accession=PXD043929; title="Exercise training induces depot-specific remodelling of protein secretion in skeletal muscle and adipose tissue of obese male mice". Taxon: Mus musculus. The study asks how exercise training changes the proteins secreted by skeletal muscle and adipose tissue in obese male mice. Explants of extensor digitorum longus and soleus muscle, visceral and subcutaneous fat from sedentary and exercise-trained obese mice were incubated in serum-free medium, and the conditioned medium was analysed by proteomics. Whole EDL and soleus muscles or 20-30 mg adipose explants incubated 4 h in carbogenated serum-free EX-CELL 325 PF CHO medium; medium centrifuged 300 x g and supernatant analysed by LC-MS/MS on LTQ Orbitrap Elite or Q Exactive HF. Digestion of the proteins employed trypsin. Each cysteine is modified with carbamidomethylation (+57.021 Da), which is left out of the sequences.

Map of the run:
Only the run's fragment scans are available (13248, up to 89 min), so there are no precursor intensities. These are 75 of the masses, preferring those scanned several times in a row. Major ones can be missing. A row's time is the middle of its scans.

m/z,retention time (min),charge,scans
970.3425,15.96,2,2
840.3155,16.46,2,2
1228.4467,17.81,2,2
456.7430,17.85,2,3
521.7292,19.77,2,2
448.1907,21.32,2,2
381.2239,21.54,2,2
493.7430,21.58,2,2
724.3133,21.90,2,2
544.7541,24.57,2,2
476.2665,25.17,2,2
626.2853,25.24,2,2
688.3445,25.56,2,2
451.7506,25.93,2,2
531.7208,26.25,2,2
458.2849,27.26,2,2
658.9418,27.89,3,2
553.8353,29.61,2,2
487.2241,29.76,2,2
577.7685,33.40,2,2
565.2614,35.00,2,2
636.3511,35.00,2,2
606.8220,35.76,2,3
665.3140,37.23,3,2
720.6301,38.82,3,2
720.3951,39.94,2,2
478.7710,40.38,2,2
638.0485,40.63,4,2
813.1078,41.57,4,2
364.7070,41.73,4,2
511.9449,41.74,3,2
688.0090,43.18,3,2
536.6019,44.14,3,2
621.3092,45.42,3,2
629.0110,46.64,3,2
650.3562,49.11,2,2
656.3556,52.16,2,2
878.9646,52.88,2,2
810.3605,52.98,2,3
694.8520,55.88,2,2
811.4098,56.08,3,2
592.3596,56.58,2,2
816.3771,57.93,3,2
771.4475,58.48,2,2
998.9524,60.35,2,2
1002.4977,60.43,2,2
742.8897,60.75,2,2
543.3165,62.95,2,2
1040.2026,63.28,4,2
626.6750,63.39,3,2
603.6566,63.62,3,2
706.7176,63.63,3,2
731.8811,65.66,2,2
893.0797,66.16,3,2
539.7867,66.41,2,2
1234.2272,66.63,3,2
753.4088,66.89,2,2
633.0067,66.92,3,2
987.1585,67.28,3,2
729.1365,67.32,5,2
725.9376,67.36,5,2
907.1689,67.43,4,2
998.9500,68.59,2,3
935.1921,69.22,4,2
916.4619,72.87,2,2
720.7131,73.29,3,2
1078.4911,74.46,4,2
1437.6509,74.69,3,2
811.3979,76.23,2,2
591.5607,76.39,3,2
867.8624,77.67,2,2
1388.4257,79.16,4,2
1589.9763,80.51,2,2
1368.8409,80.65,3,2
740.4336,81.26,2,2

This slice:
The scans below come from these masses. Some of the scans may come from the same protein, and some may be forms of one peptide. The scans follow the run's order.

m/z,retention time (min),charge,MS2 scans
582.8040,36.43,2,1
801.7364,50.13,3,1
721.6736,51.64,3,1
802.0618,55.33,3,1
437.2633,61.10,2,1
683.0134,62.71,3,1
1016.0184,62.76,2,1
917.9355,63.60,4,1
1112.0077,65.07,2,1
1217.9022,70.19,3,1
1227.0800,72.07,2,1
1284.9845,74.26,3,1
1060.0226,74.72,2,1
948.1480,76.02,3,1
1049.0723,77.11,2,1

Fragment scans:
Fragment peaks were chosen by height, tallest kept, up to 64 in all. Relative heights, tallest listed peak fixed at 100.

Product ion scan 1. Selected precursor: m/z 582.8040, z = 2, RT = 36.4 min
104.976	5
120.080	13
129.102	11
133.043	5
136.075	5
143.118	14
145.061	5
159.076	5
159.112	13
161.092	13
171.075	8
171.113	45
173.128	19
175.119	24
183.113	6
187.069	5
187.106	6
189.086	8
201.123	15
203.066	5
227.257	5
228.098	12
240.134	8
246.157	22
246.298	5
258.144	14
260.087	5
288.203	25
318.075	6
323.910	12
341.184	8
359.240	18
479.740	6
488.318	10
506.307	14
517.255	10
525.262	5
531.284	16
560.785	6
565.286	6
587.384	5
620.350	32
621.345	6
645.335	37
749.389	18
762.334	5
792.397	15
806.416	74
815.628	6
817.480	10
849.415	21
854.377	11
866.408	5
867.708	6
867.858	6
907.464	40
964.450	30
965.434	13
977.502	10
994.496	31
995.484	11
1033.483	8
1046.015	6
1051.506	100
Candidates: {"LGSTGENFLAR": "99%"}
Protein: Alpha-methylacyl-CoA racemase (Amacr, O09174)
Identified fragments: 120.080 is immonium F, 143.118 is a2, 145.061 is int. GS, 159.076 is int. TG, 161.092 is int. ST-CO, 171.075 is int. ST-H2O, 171.113 is b2, 175.119 is y1, 187.069 is int. GE, 189.086 is int. ST, 240.134 is b3-H2O, 246.157 is y2, 258.144 is b3, 341.184 is b4-H2O, 359.240 is y3, 506.307 is y4, 517.255 is y10-H2O++, 620.350 is y5, 749.389 is y6, 806.416 is y7, 907.464 is y8, 994.496 is y9, 1051.506 is y10

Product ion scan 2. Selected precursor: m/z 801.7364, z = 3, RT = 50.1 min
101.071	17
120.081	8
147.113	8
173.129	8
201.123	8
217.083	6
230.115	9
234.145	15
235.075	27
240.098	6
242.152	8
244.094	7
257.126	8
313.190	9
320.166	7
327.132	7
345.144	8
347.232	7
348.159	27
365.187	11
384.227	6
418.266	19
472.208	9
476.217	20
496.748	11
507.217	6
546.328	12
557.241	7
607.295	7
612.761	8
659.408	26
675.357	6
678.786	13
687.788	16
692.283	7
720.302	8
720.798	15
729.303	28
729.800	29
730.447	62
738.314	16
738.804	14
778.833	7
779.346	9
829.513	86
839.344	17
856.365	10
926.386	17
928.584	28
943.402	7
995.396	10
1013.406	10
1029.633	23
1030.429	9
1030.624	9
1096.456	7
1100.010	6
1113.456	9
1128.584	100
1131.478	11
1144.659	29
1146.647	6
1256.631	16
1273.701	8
Candidates: {"QQNSHGGFSSTQDTVVALQALSK": "99%"}
Protein: Pregnancy zone protein (Pzp, Q61838)
Identified fragments: 101.071 is a1, 120.081 is immonium F, 147.113 is y1, 201.123 is y4-NH3++, 217.083 is int. DT, 230.115 is int. TQ, 234.145 is y2, 240.098 is b2-NH3, 242.152 is int. LQ, 244.094 is int. QD, 257.126 is b2, 313.190 is int. ALQ, 327.132 is int. TQD-H2O, 345.144 is int. TQD, 347.232 is y3, 384.227 is int. ALQA, 418.266 is y4, 472.208 is b9++, 546.328 is y5, 557.241 is b11-H2O++, 659.408 is y6, 678.786 is b13-H2O++, 687.788 is b13++, 692.283 is b7-NH3, 729.303 is b14-H2O++, 729.800 is b14-NH3++, 730.447 is y7, 738.314 is b14++, 778.833 is b15-H2O++, 779.346 is b15-NH3++, 829.513 is y8, 839.344 is b8-NH3, 856.365 is b8, 926.386 is b9-NH3, 928.584 is y9, 943.402 is b9, 1013.406 is b10-NH3, 1029.633 is y10, 1030.429 is b10, 1113.456 is b11-H2O, 1131.478 is b11, 1144.659 is y11

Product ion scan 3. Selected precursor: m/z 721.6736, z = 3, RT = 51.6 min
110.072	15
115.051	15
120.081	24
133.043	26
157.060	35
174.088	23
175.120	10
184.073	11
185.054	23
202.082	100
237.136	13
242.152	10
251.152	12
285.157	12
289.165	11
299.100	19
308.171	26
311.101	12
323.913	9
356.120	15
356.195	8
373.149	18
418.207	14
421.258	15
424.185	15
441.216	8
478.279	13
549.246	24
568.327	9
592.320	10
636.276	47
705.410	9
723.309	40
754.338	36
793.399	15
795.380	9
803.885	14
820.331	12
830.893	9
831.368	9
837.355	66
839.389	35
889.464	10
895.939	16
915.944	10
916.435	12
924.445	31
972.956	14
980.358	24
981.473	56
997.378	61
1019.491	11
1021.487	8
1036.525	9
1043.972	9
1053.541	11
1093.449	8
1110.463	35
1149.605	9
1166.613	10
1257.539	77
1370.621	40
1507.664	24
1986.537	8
Candidates: {"SNNGLAVHIFLCNSSMENR": "99%"}
Protein: Homogentisate 1,2-dioxygenase (Hgd, O09173)
Identified fragments: 110.072 is immonium H, 120.081 is immonium F, 133.043 is immonium C(cam), 174.088 is a2, 175.120 is y1, 184.073 is b2-H2O, 185.054 is b2-NH3, 202.082 is b2, 237.136 is int. VH, 242.152 is int. GLA, 251.152 is int. HI, 285.157 is int. NGL, 289.165 is y2, 299.100 is b3-NH3, 308.171 is int. AVH, 356.120 is b4-NH3, 356.195 is int. NGLA, 373.149 is b4, 418.207 is y3, 421.258 is int. LAVH, 549.246 is y4, 636.276 is y5, 723.309 is y6, 754.338 is y12++, 793.399 is b8, 803.885 is y13++, 820.331 is y7-NH3, 830.893 is y14-NH3++, 837.355 is y7, 839.389 is y14++, 889.464 is b9-NH3, 895.939 is y15++, 915.944 is y16-NH3++, 924.445 is y16++, 972.956 is y17-NH3++, 980.358 is y8-NH3, 981.473 is y17++, 997.378 is y8, 1036.525 is b10-NH3, 1053.541 is b10, 1093.449 is y9-NH3, 1110.463 is y9, 1149.605 is b11-NH3, 1166.613 is b11, 1257.539 is y10, 1370.621 is y11, 1507.664 is y12

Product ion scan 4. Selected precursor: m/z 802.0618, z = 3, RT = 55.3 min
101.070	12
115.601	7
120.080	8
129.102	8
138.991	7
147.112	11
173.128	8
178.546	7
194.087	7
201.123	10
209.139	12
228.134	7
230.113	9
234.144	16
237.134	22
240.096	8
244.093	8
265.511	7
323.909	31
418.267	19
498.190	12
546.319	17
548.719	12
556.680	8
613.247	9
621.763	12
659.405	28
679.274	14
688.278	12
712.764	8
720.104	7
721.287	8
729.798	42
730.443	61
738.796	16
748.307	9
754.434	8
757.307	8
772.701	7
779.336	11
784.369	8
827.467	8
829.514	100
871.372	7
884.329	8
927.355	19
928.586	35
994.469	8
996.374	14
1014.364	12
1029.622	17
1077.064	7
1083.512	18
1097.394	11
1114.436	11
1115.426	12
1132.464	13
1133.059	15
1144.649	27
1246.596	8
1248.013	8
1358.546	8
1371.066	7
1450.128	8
Against scan 2, this peptide measures about 0.98 Da heavier. Shared peaks include scan 2's y4, y5, y6, y7, y8, y9, y10 and y11. Shifted by that mass, divided by the ion's charge: scan 2's b11 to 1132.464, b13++ to 688.278, b14++ to 738.796.
Candidates: {"QQN[+0.9840]SHGGFSSTQDTVVALQALSK": "90%", "QQ[+0.9840]NSHGGFSSTQDTVVALQALSK": "5%"}
Protein: Pregnancy zone protein (Pzp, Q61838)
Identified fragments for the first candidate: 101.070 is a1, 120.080 is immonium F, 129.102 is y1-H2O, 147.112 is y1, 201.123 is y4-NH3++, 230.113 is int. TQ, 234.144 is y2, 240.096 is b2-NH3, 244.093 is int. QN[+0.9840], 418.267 is y4, 546.319 is y5, 621.763 is b12-H2O++, 659.405 is y6, 679.274 is b13-H2O++, 688.278 is b13++, 729.798 is b14-H2O++, 730.443 is y7, 738.796 is b14++, 779.336 is b15-H2O++, 829.514 is y8, 927.355 is b9-NH3, 928.586 is y9, 1029.622 is y10, 1114.436 is b11-H2O, 1115.426 is b11-NH3, 1132.464 is b11, 1144.649 is y11

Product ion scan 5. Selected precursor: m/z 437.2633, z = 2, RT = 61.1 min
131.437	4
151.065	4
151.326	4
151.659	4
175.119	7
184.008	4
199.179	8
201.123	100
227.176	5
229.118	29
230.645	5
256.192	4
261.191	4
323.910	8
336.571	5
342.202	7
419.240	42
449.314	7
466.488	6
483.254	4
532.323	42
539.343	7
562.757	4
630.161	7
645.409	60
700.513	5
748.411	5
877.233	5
Candidates: {"DIILPFR": "60%"}
Identified fragments: 175.119 is y1, 199.179 is int. II-CO, 201.123 is a2, 227.176 is int. II, 229.118 is b2, 342.202 is b3, 419.240 is y3, 532.323 is y4, 645.409 is y5

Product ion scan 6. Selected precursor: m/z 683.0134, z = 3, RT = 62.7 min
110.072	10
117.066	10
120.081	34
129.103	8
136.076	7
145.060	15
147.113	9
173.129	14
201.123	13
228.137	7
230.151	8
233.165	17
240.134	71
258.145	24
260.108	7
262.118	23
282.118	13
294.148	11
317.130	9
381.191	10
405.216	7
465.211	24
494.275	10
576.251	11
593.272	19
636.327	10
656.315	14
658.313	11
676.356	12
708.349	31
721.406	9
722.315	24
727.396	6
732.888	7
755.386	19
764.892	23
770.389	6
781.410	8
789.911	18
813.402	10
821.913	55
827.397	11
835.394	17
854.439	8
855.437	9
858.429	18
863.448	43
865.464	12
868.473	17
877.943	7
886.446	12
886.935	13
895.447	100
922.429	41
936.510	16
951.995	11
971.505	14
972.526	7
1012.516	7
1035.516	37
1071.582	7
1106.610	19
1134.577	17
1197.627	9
Candidates: {"GSIFNLGSHVLSLEQGNM[+15.9949]K": "99%"}
Protein: Pregnancy zone protein (Pzp, Q61838)
Identified fragments: 110.072 is immonium H, 117.066 is a2, 120.081 is immonium F, 129.103 is y1-H2O, 145.060 is b2, 147.113 is y1, 173.129 is int. SI-CO, 201.123 is int. SI, 230.151 is a3, 240.134 is b3-H2O, 258.145 is b3, 262.118 is int. FN, 282.118 is int. GSH, 294.148 is y2, 405.216 is b4, 465.211 is y4, 576.251 is y5-NH3, 593.272 is y5, 636.327 is y11++, 658.313 is y6-CH4SO, 676.356 is y13-CH4SO++, 708.349 is y13++, 722.315 is y6, 732.888 is y14-CH4SO++, 764.892 is y14++, 789.911 is y15-CH4SO++, 813.402 is y15-NH3++, 821.913 is y15++, 835.394 is y7, 858.429 is y8-CH4SO, 863.448 is y16-CH4SO++, 886.446 is y16-H2O++, 886.935 is y16-NH3++, 895.447 is y16++, 922.429 is y8, 951.995 is y17++, 1012.516 is b10, 1035.516 is y9, 1134.577 is y10

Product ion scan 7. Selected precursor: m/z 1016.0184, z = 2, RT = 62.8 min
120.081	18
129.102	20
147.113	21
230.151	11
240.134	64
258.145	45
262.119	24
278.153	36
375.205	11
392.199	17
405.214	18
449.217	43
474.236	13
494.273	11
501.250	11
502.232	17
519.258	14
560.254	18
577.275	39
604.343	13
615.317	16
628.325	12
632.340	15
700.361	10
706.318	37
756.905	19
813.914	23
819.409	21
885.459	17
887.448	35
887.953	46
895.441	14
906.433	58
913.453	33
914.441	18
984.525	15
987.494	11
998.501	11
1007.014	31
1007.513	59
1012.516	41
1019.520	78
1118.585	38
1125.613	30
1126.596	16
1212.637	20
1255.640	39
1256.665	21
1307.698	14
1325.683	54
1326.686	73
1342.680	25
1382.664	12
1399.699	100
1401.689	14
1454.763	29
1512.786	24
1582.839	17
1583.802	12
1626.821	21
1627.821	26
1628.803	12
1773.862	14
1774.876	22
Against scan 6, this peptide measures about 16.00 Da lighter. Recurring here: that scan's b3, b4, b10 and y1. Shifted by that mass: scan 6's y2 to 278.153, y4 to 449.217, y5 to 577.275, y6 to 706.318, y7 to 819.409.
Candidates: {"GSIFNLGSHVLSLEQGNMK": "99%"}
Protein: Pregnancy zone protein (Pzp, Q61838)
Identified fragments: 120.081 is immonium F, 129.102 is y1-H2O, 147.113 is y1, 230.151 is a3, 240.134 is b3-H2O, 258.145 is b3, 262.119 is int. FN, 278.153 is y2, 375.205 is int. IFN, 392.199 is y3, 405.214 is b4, 449.217 is y4, 501.250 is b5-H2O, 502.232 is b5-NH3, 519.258 is b5, 560.254 is y5-NH3, 577.275 is y5, 604.343 is a6, 615.317 is b6-NH3, 628.325 is y11++, 632.340 is b6, 700.361 is y13++, 706.318 is y6, 756.905 is y14++, 813.914 is y15++, 819.409 is y7, 885.459 is a9, 887.448 is y16++, 887.953 is y16++ iso1, 895.441 is b9-H2O, 906.433 is y8, 913.453 is b9, 984.525 is a10, 1007.014 is precursor-H2O++, 1007.513 is precursor-NH3++, 1012.516 is b10, 1019.520 is y9, 1118.585 is y10, 1125.613 is b11, 1212.637 is b12, 1255.640 is y11, 1307.698 is b13-H2O, 1342.680 is y12, 1382.664 is y13-NH3, 1399.699 is y13, 1454.763 is b14, 1512.786 is y14, 1582.839 is b15, 1626.821 is y15, 1627.821 is y15 iso1

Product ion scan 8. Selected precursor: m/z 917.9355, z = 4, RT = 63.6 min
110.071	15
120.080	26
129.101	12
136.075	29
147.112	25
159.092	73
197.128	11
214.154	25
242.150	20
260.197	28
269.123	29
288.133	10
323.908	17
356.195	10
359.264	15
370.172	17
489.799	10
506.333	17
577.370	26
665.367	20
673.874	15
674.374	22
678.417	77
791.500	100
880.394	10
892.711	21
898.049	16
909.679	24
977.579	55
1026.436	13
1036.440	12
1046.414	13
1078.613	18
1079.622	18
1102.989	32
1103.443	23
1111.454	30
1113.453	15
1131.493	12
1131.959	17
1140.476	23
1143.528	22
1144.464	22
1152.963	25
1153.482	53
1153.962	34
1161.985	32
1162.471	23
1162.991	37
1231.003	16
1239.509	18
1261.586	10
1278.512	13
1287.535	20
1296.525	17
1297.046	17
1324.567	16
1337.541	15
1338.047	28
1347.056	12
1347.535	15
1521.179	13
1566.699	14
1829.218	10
Candidates: {"QLNYQHSDGSYSTFGNHGGGNTPGNTWLTAFVLK": "90%"}
Protein: Pregnancy zone protein (Pzp, Q61838)
Identified fragments: 110.071 is immonium H, 120.080 is immonium F, 129.101 is y1-H2O, 136.075 is immonium Y, 147.112 is y1, 159.092 is immonium W, 214.154 is a2, 242.150 is b2, 260.197 is y2, 269.123 is int. PGN, 288.133 is int. TW, 356.195 is b3, 359.264 is y3, 370.172 is int. GNTP, 506.333 is y4, 577.370 is y5, 665.367 is y12-NH3++, 673.874 is y12++, 674.374 is y12++ iso1, 678.417 is y6, 791.500 is y7, 898.049 is b26+++, 977.579 is y8, 1026.436 is b9-NH3, 1111.454 is b21++, 1113.453 is b10-NH3, 1153.482 is b22-NH3++, 1161.985 is b22++, 1287.535 is b25-NH3++, 1338.047 is b26-NH3++

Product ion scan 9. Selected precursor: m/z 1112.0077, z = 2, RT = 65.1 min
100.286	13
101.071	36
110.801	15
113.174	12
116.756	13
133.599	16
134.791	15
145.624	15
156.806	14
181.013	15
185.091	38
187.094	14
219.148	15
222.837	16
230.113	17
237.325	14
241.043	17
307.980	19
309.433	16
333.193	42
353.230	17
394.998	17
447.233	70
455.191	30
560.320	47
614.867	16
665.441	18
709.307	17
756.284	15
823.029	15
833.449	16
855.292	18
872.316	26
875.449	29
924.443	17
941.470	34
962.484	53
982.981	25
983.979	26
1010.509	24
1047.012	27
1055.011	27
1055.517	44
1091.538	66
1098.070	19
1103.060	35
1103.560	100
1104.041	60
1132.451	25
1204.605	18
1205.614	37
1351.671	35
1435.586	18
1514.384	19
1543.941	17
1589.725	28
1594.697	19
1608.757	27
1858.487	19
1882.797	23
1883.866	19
Candidates: {"DPQNCQEFLESSEVINWK": "99%"}
Protein: Glycine N-acyltransferase (Glyat, Q91XE0)
Identified fragments: 101.071 is immonium Q, 185.091 is a2, 333.193 is y2, 447.233 is y3, 455.191 is b4, 560.320 is y4, 855.292 is b7-NH3, 872.316 is b7, 875.449 is y7, 962.484 is y8, 1091.538 is y9, 1132.451 is b9, 1204.605 is y10, 1351.671 is y11, 1435.586 is b12

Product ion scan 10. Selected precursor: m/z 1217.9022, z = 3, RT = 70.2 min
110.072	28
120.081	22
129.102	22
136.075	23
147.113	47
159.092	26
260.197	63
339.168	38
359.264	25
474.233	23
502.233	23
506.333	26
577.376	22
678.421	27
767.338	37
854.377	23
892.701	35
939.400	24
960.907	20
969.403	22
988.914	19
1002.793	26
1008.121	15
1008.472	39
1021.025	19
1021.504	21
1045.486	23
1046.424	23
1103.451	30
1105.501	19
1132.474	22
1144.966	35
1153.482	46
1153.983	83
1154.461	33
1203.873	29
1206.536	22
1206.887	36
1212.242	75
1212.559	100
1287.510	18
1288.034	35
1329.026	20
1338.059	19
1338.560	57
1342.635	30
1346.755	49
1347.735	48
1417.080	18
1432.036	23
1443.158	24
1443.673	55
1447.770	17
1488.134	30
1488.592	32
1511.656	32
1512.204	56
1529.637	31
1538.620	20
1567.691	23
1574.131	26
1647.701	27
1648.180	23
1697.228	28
Against scan 8, this peptide measures about 17.03 Da lighter. Recurring here: that scan's y1, y2, y3, y4, y5 and y6. Moved by the same mass, divided by the ion's charge: scan 8's b3 to 339.168, b22++ to 1153.482.
Candidates: {"[-17.0265]-QLNYQHSDGSYSTFGNHGGGNTPGNTWLTAFVLK": "90%"}
Protein: Pregnancy zone protein (Pzp, Q61838)
Identified fragments: 110.072 is immonium H, 120.081 is immonium F, 129.102 is y1-H2O, 136.075 is immonium Y, 147.113 is y1, 159.092 is immonium W, 260.197 is y2, 339.168 is b3, 359.264 is y3, 474.233 is a4, 502.233 is b4, 506.333 is y4, 577.376 is y5, 678.421 is y6, 767.338 is b6, 854.377 is b7, 969.403 is b8, 988.914 is b18++, 1021.025 is y20++, 1144.966 is b22-NH3++, 1153.482 is b22++, 1153.983 is b22++ iso1, 1212.242 is precursor-NH3+++, 1338.059 is b26++, 1338.560 is b26++ iso1, 1346.755 is y12, 1443.158 is y28++, 1447.770 is y13, 1529.637 is b29-NH3++

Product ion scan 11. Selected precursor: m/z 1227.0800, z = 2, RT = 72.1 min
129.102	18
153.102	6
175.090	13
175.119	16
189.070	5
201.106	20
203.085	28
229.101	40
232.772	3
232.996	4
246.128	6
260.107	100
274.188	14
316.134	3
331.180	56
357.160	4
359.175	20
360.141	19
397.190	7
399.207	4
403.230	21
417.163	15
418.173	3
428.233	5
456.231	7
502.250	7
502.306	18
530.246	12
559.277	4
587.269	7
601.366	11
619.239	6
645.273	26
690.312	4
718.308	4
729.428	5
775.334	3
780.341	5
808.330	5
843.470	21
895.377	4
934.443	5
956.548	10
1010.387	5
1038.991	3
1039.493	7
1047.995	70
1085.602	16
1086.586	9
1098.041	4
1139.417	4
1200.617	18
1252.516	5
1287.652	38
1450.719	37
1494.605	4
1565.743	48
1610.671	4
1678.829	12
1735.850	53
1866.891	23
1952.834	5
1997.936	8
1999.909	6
Candidates: {"AMGVPMMGLDYSDEINQVVEVR": "99%"}
Protein: Pregnancy zone protein (Pzp, Q61838)
Identified fragments: 175.090 is a2, 175.119 is y1, 189.070 is int. MG, 201.106 is int. PM-CO, 203.085 is b2, 229.101 is int. PM, 260.107 is b3, 274.188 is y2, 331.180 is a4, 359.175 is b4, 360.141 is int. PMM, 403.230 is y3, 417.163 is int. PMMG, 428.233 is a5, 456.231 is b5, 530.246 is int. PMMGL, 559.277 is a6, 587.269 is b6, 601.366 is y5, 645.273 is int. PMMGLD, 690.312 is a7, 718.308 is b7, 729.428 is y6, 775.334 is b8, 843.470 is y7, 956.548 is y8, 1038.991 is y18-H2O++, 1039.493 is y18-NH3++, 1047.995 is y18++, 1085.602 is y9, 1200.617 is y10, 1287.652 is y11, 1450.719 is y12, 1565.743 is y13, 1678.829 is y14, 1735.850 is y15, 1866.891 is y16, 1997.936 is y17

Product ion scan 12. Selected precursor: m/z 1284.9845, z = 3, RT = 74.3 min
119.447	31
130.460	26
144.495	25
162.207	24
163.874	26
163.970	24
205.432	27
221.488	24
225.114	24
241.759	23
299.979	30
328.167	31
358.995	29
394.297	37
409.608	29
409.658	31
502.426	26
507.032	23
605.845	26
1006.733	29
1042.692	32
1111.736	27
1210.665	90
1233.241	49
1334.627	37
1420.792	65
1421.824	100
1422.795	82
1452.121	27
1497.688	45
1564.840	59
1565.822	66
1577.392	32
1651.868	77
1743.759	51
Candidates: {"LLTDQAVDKDSFYCSPFTISGSPLPYTFITVEIK": "60%"}
Protein: Pregnancy zone protein (Pzp, Q61838), if the peptide is right
Identified fragments: 605.845 is y10++, 1210.665 is y10, 1420.792 is y12, 1564.840 is y14, 1651.868 is y15, 1743.759 is b15

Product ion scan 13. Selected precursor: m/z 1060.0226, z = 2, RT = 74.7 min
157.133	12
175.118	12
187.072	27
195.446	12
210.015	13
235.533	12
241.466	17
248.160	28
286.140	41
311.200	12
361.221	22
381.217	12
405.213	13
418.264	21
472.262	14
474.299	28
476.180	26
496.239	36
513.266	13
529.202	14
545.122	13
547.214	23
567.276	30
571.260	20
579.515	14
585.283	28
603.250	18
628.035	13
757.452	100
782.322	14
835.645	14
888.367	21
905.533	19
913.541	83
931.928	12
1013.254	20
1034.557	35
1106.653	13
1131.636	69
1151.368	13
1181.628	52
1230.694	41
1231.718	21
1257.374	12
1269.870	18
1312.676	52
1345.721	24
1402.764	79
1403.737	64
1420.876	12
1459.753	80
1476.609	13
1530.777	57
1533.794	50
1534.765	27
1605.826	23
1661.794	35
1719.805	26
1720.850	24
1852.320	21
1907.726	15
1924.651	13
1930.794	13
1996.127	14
Candidates: {"IADGTMAFMFESSLSLAVTK": "90%"}
Protein: Homogentisate 1,2-dioxygenase (Hgd, O09173)
Identified fragments: 157.133 is a2, 248.160 is y2, 418.264 is y4, 571.260 is b6-H2O, 905.533 is y9, 1034.557 is y10, 1181.628 is y11, 1312.676 is y12, 1459.753 is y13, 1530.777 is y14

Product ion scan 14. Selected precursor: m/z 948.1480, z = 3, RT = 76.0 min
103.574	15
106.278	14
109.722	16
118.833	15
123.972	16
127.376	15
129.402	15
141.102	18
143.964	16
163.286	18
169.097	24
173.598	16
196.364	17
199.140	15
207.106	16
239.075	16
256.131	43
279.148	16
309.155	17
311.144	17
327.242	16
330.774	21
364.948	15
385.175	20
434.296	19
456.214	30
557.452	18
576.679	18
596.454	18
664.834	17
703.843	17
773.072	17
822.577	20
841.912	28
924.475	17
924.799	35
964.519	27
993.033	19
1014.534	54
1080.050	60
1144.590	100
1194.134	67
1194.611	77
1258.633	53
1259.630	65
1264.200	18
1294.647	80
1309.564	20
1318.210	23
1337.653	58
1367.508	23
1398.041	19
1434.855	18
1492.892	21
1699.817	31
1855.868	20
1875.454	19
Candidates: {"APSAEVEMTAYVLLAYLTSESSRPTR": "90%"}
Protein: Pregnancy zone protein (Pzp, Q61838)
Identified fragments: 141.102 is a2, 169.097 is b2, 256.131 is b3, 309.155 is b4-H2O, 385.175 is int. PSAE, 456.214 is b5, 924.475 is y25+++, 1014.534 is y18++, 1080.050 is y19++, 1144.590 is y20++, 1194.134 is y21++, 1258.633 is y22++, 1337.653 is y24++

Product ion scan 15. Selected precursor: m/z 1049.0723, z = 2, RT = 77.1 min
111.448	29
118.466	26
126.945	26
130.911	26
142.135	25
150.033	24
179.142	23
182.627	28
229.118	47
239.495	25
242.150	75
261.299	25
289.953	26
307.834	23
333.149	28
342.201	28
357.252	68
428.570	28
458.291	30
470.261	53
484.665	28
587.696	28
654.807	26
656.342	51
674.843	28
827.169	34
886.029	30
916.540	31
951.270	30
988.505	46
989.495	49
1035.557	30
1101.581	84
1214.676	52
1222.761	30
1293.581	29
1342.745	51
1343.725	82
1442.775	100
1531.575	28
Candidates: {"LDLQWVQILSEGWATPLK": "99%"}
Protein: Bifunctional 3'-phosphoadenosine 5'-phosphosulfate synthase 2 (Papss2, O88428)
Identified fragments: 229.118 is b2, 342.201 is b3, 357.252 is y3, 458.291 is y4, 470.261 is b4, 656.342 is b5, 988.505 is y9, 1101.581 is y10, 1214.676 is y11, 1342.745 is y12

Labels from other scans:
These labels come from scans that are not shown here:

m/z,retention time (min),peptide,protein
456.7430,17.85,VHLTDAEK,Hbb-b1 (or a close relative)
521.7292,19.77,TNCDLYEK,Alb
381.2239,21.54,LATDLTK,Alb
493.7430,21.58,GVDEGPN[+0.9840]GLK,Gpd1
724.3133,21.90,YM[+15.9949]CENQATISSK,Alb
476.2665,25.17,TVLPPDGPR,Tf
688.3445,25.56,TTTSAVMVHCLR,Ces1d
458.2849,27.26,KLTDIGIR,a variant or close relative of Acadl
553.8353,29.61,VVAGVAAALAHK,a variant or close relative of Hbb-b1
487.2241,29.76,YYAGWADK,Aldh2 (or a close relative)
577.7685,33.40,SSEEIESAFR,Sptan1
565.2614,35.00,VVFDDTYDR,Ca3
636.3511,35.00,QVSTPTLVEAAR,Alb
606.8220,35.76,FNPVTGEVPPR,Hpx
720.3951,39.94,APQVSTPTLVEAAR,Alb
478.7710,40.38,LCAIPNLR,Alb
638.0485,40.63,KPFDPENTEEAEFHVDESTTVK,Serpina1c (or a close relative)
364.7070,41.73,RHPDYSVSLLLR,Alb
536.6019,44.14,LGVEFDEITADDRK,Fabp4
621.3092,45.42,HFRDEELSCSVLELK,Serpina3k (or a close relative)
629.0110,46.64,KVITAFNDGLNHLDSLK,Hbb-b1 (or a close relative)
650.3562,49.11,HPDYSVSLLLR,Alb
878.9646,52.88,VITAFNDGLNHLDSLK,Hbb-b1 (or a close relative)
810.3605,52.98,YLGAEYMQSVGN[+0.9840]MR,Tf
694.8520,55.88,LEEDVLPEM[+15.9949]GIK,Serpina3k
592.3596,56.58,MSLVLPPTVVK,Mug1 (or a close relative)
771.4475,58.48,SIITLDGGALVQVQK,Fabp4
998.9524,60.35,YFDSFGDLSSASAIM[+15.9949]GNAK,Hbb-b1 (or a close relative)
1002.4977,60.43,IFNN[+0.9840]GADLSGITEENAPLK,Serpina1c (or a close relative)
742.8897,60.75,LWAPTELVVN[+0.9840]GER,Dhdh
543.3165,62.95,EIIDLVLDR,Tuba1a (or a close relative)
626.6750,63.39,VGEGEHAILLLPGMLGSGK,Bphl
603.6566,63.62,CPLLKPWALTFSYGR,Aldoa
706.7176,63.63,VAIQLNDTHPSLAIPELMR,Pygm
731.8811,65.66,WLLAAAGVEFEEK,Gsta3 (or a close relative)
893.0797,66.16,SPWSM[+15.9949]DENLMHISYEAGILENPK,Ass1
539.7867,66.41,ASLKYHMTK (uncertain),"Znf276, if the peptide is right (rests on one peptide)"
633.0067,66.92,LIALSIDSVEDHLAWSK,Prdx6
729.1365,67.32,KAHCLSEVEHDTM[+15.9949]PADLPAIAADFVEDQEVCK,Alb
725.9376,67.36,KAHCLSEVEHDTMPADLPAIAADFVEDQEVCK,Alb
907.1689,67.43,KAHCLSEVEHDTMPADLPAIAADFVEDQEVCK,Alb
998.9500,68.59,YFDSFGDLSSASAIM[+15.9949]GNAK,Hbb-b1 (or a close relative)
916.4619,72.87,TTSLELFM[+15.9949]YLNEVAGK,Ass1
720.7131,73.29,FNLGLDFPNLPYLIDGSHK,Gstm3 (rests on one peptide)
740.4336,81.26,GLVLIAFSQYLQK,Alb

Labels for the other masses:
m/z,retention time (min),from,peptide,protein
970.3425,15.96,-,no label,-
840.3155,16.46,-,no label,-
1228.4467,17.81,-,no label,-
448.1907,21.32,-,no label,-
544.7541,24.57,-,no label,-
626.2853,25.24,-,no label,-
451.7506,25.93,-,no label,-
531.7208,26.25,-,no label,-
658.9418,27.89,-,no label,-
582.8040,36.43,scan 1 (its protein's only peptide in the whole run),LGSTGENFLAR,Amacr (rests on one peptide)
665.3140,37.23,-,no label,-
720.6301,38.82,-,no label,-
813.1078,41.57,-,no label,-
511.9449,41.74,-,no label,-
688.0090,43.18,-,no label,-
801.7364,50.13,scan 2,QQNSHGGFSSTQDTVVALQALSK,Pzp
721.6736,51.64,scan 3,SNNGLAVHIFLCNSSMENR,Hgd
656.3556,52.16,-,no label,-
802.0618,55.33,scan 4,QQN[+0.9840]SHGGFSSTQDTVVALQALSK (site uncertain),Pzp
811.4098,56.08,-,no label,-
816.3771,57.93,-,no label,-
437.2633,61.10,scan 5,DIILPFR (uncertain),-
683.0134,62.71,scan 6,GSIFNLGSHVLSLEQGNM[+15.9949]K,Pzp
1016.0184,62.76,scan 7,GSIFNLGSHVLSLEQGNMK,Pzp
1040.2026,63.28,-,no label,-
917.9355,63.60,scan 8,QLNYQHSDGSYSTFGNHGGGNTPGNTWLTAFVLK,Pzp
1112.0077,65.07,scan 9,DPQNCQEFLESSEVINWK,Glyat
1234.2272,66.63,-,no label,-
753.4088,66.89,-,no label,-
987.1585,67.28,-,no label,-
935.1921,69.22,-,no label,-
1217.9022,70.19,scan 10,[-17.0265]-QLNYQHSDGSYSTFGNHGGGNTPGNTWLTAFVLK,Pzp
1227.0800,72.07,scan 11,AMGVPMMGLDYSDEINQVVEVR,Pzp
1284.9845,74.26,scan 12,LLTDQAVDKDSFYCSPFTISGSPLPYTFITVEIK (uncertain),"Pzp, if the peptide is right"
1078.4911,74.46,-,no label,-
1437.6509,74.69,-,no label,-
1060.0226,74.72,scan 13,IADGTMAFMFESSLSLAVTK,Hgd
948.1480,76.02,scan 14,APSAEVEMTAYVLLAYLTSESSRPTR,Pzp
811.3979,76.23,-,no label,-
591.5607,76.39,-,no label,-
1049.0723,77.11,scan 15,LDLQWVQILSEGWATPLK,Papss2
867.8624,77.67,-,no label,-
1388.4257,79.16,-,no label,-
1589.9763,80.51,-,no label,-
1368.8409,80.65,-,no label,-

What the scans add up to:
- Scans 2, 4, 6, 7, 8, 10, 11 and 14: 5 peptides of Pregnancy zone protein (Pzp, Q61838). These scans cover residues 502-520, 719-740, 1027-1060, 1214-1239 and 1259-1281 of its 1495 residues. Scan 12 may belong here too.
- Scans 3 and 13: 2 peptides of Homogentisate 1,2-dioxygenase (Hgd, O09173). These scans cover residues 127-145 and 391-410 of its 445 residues.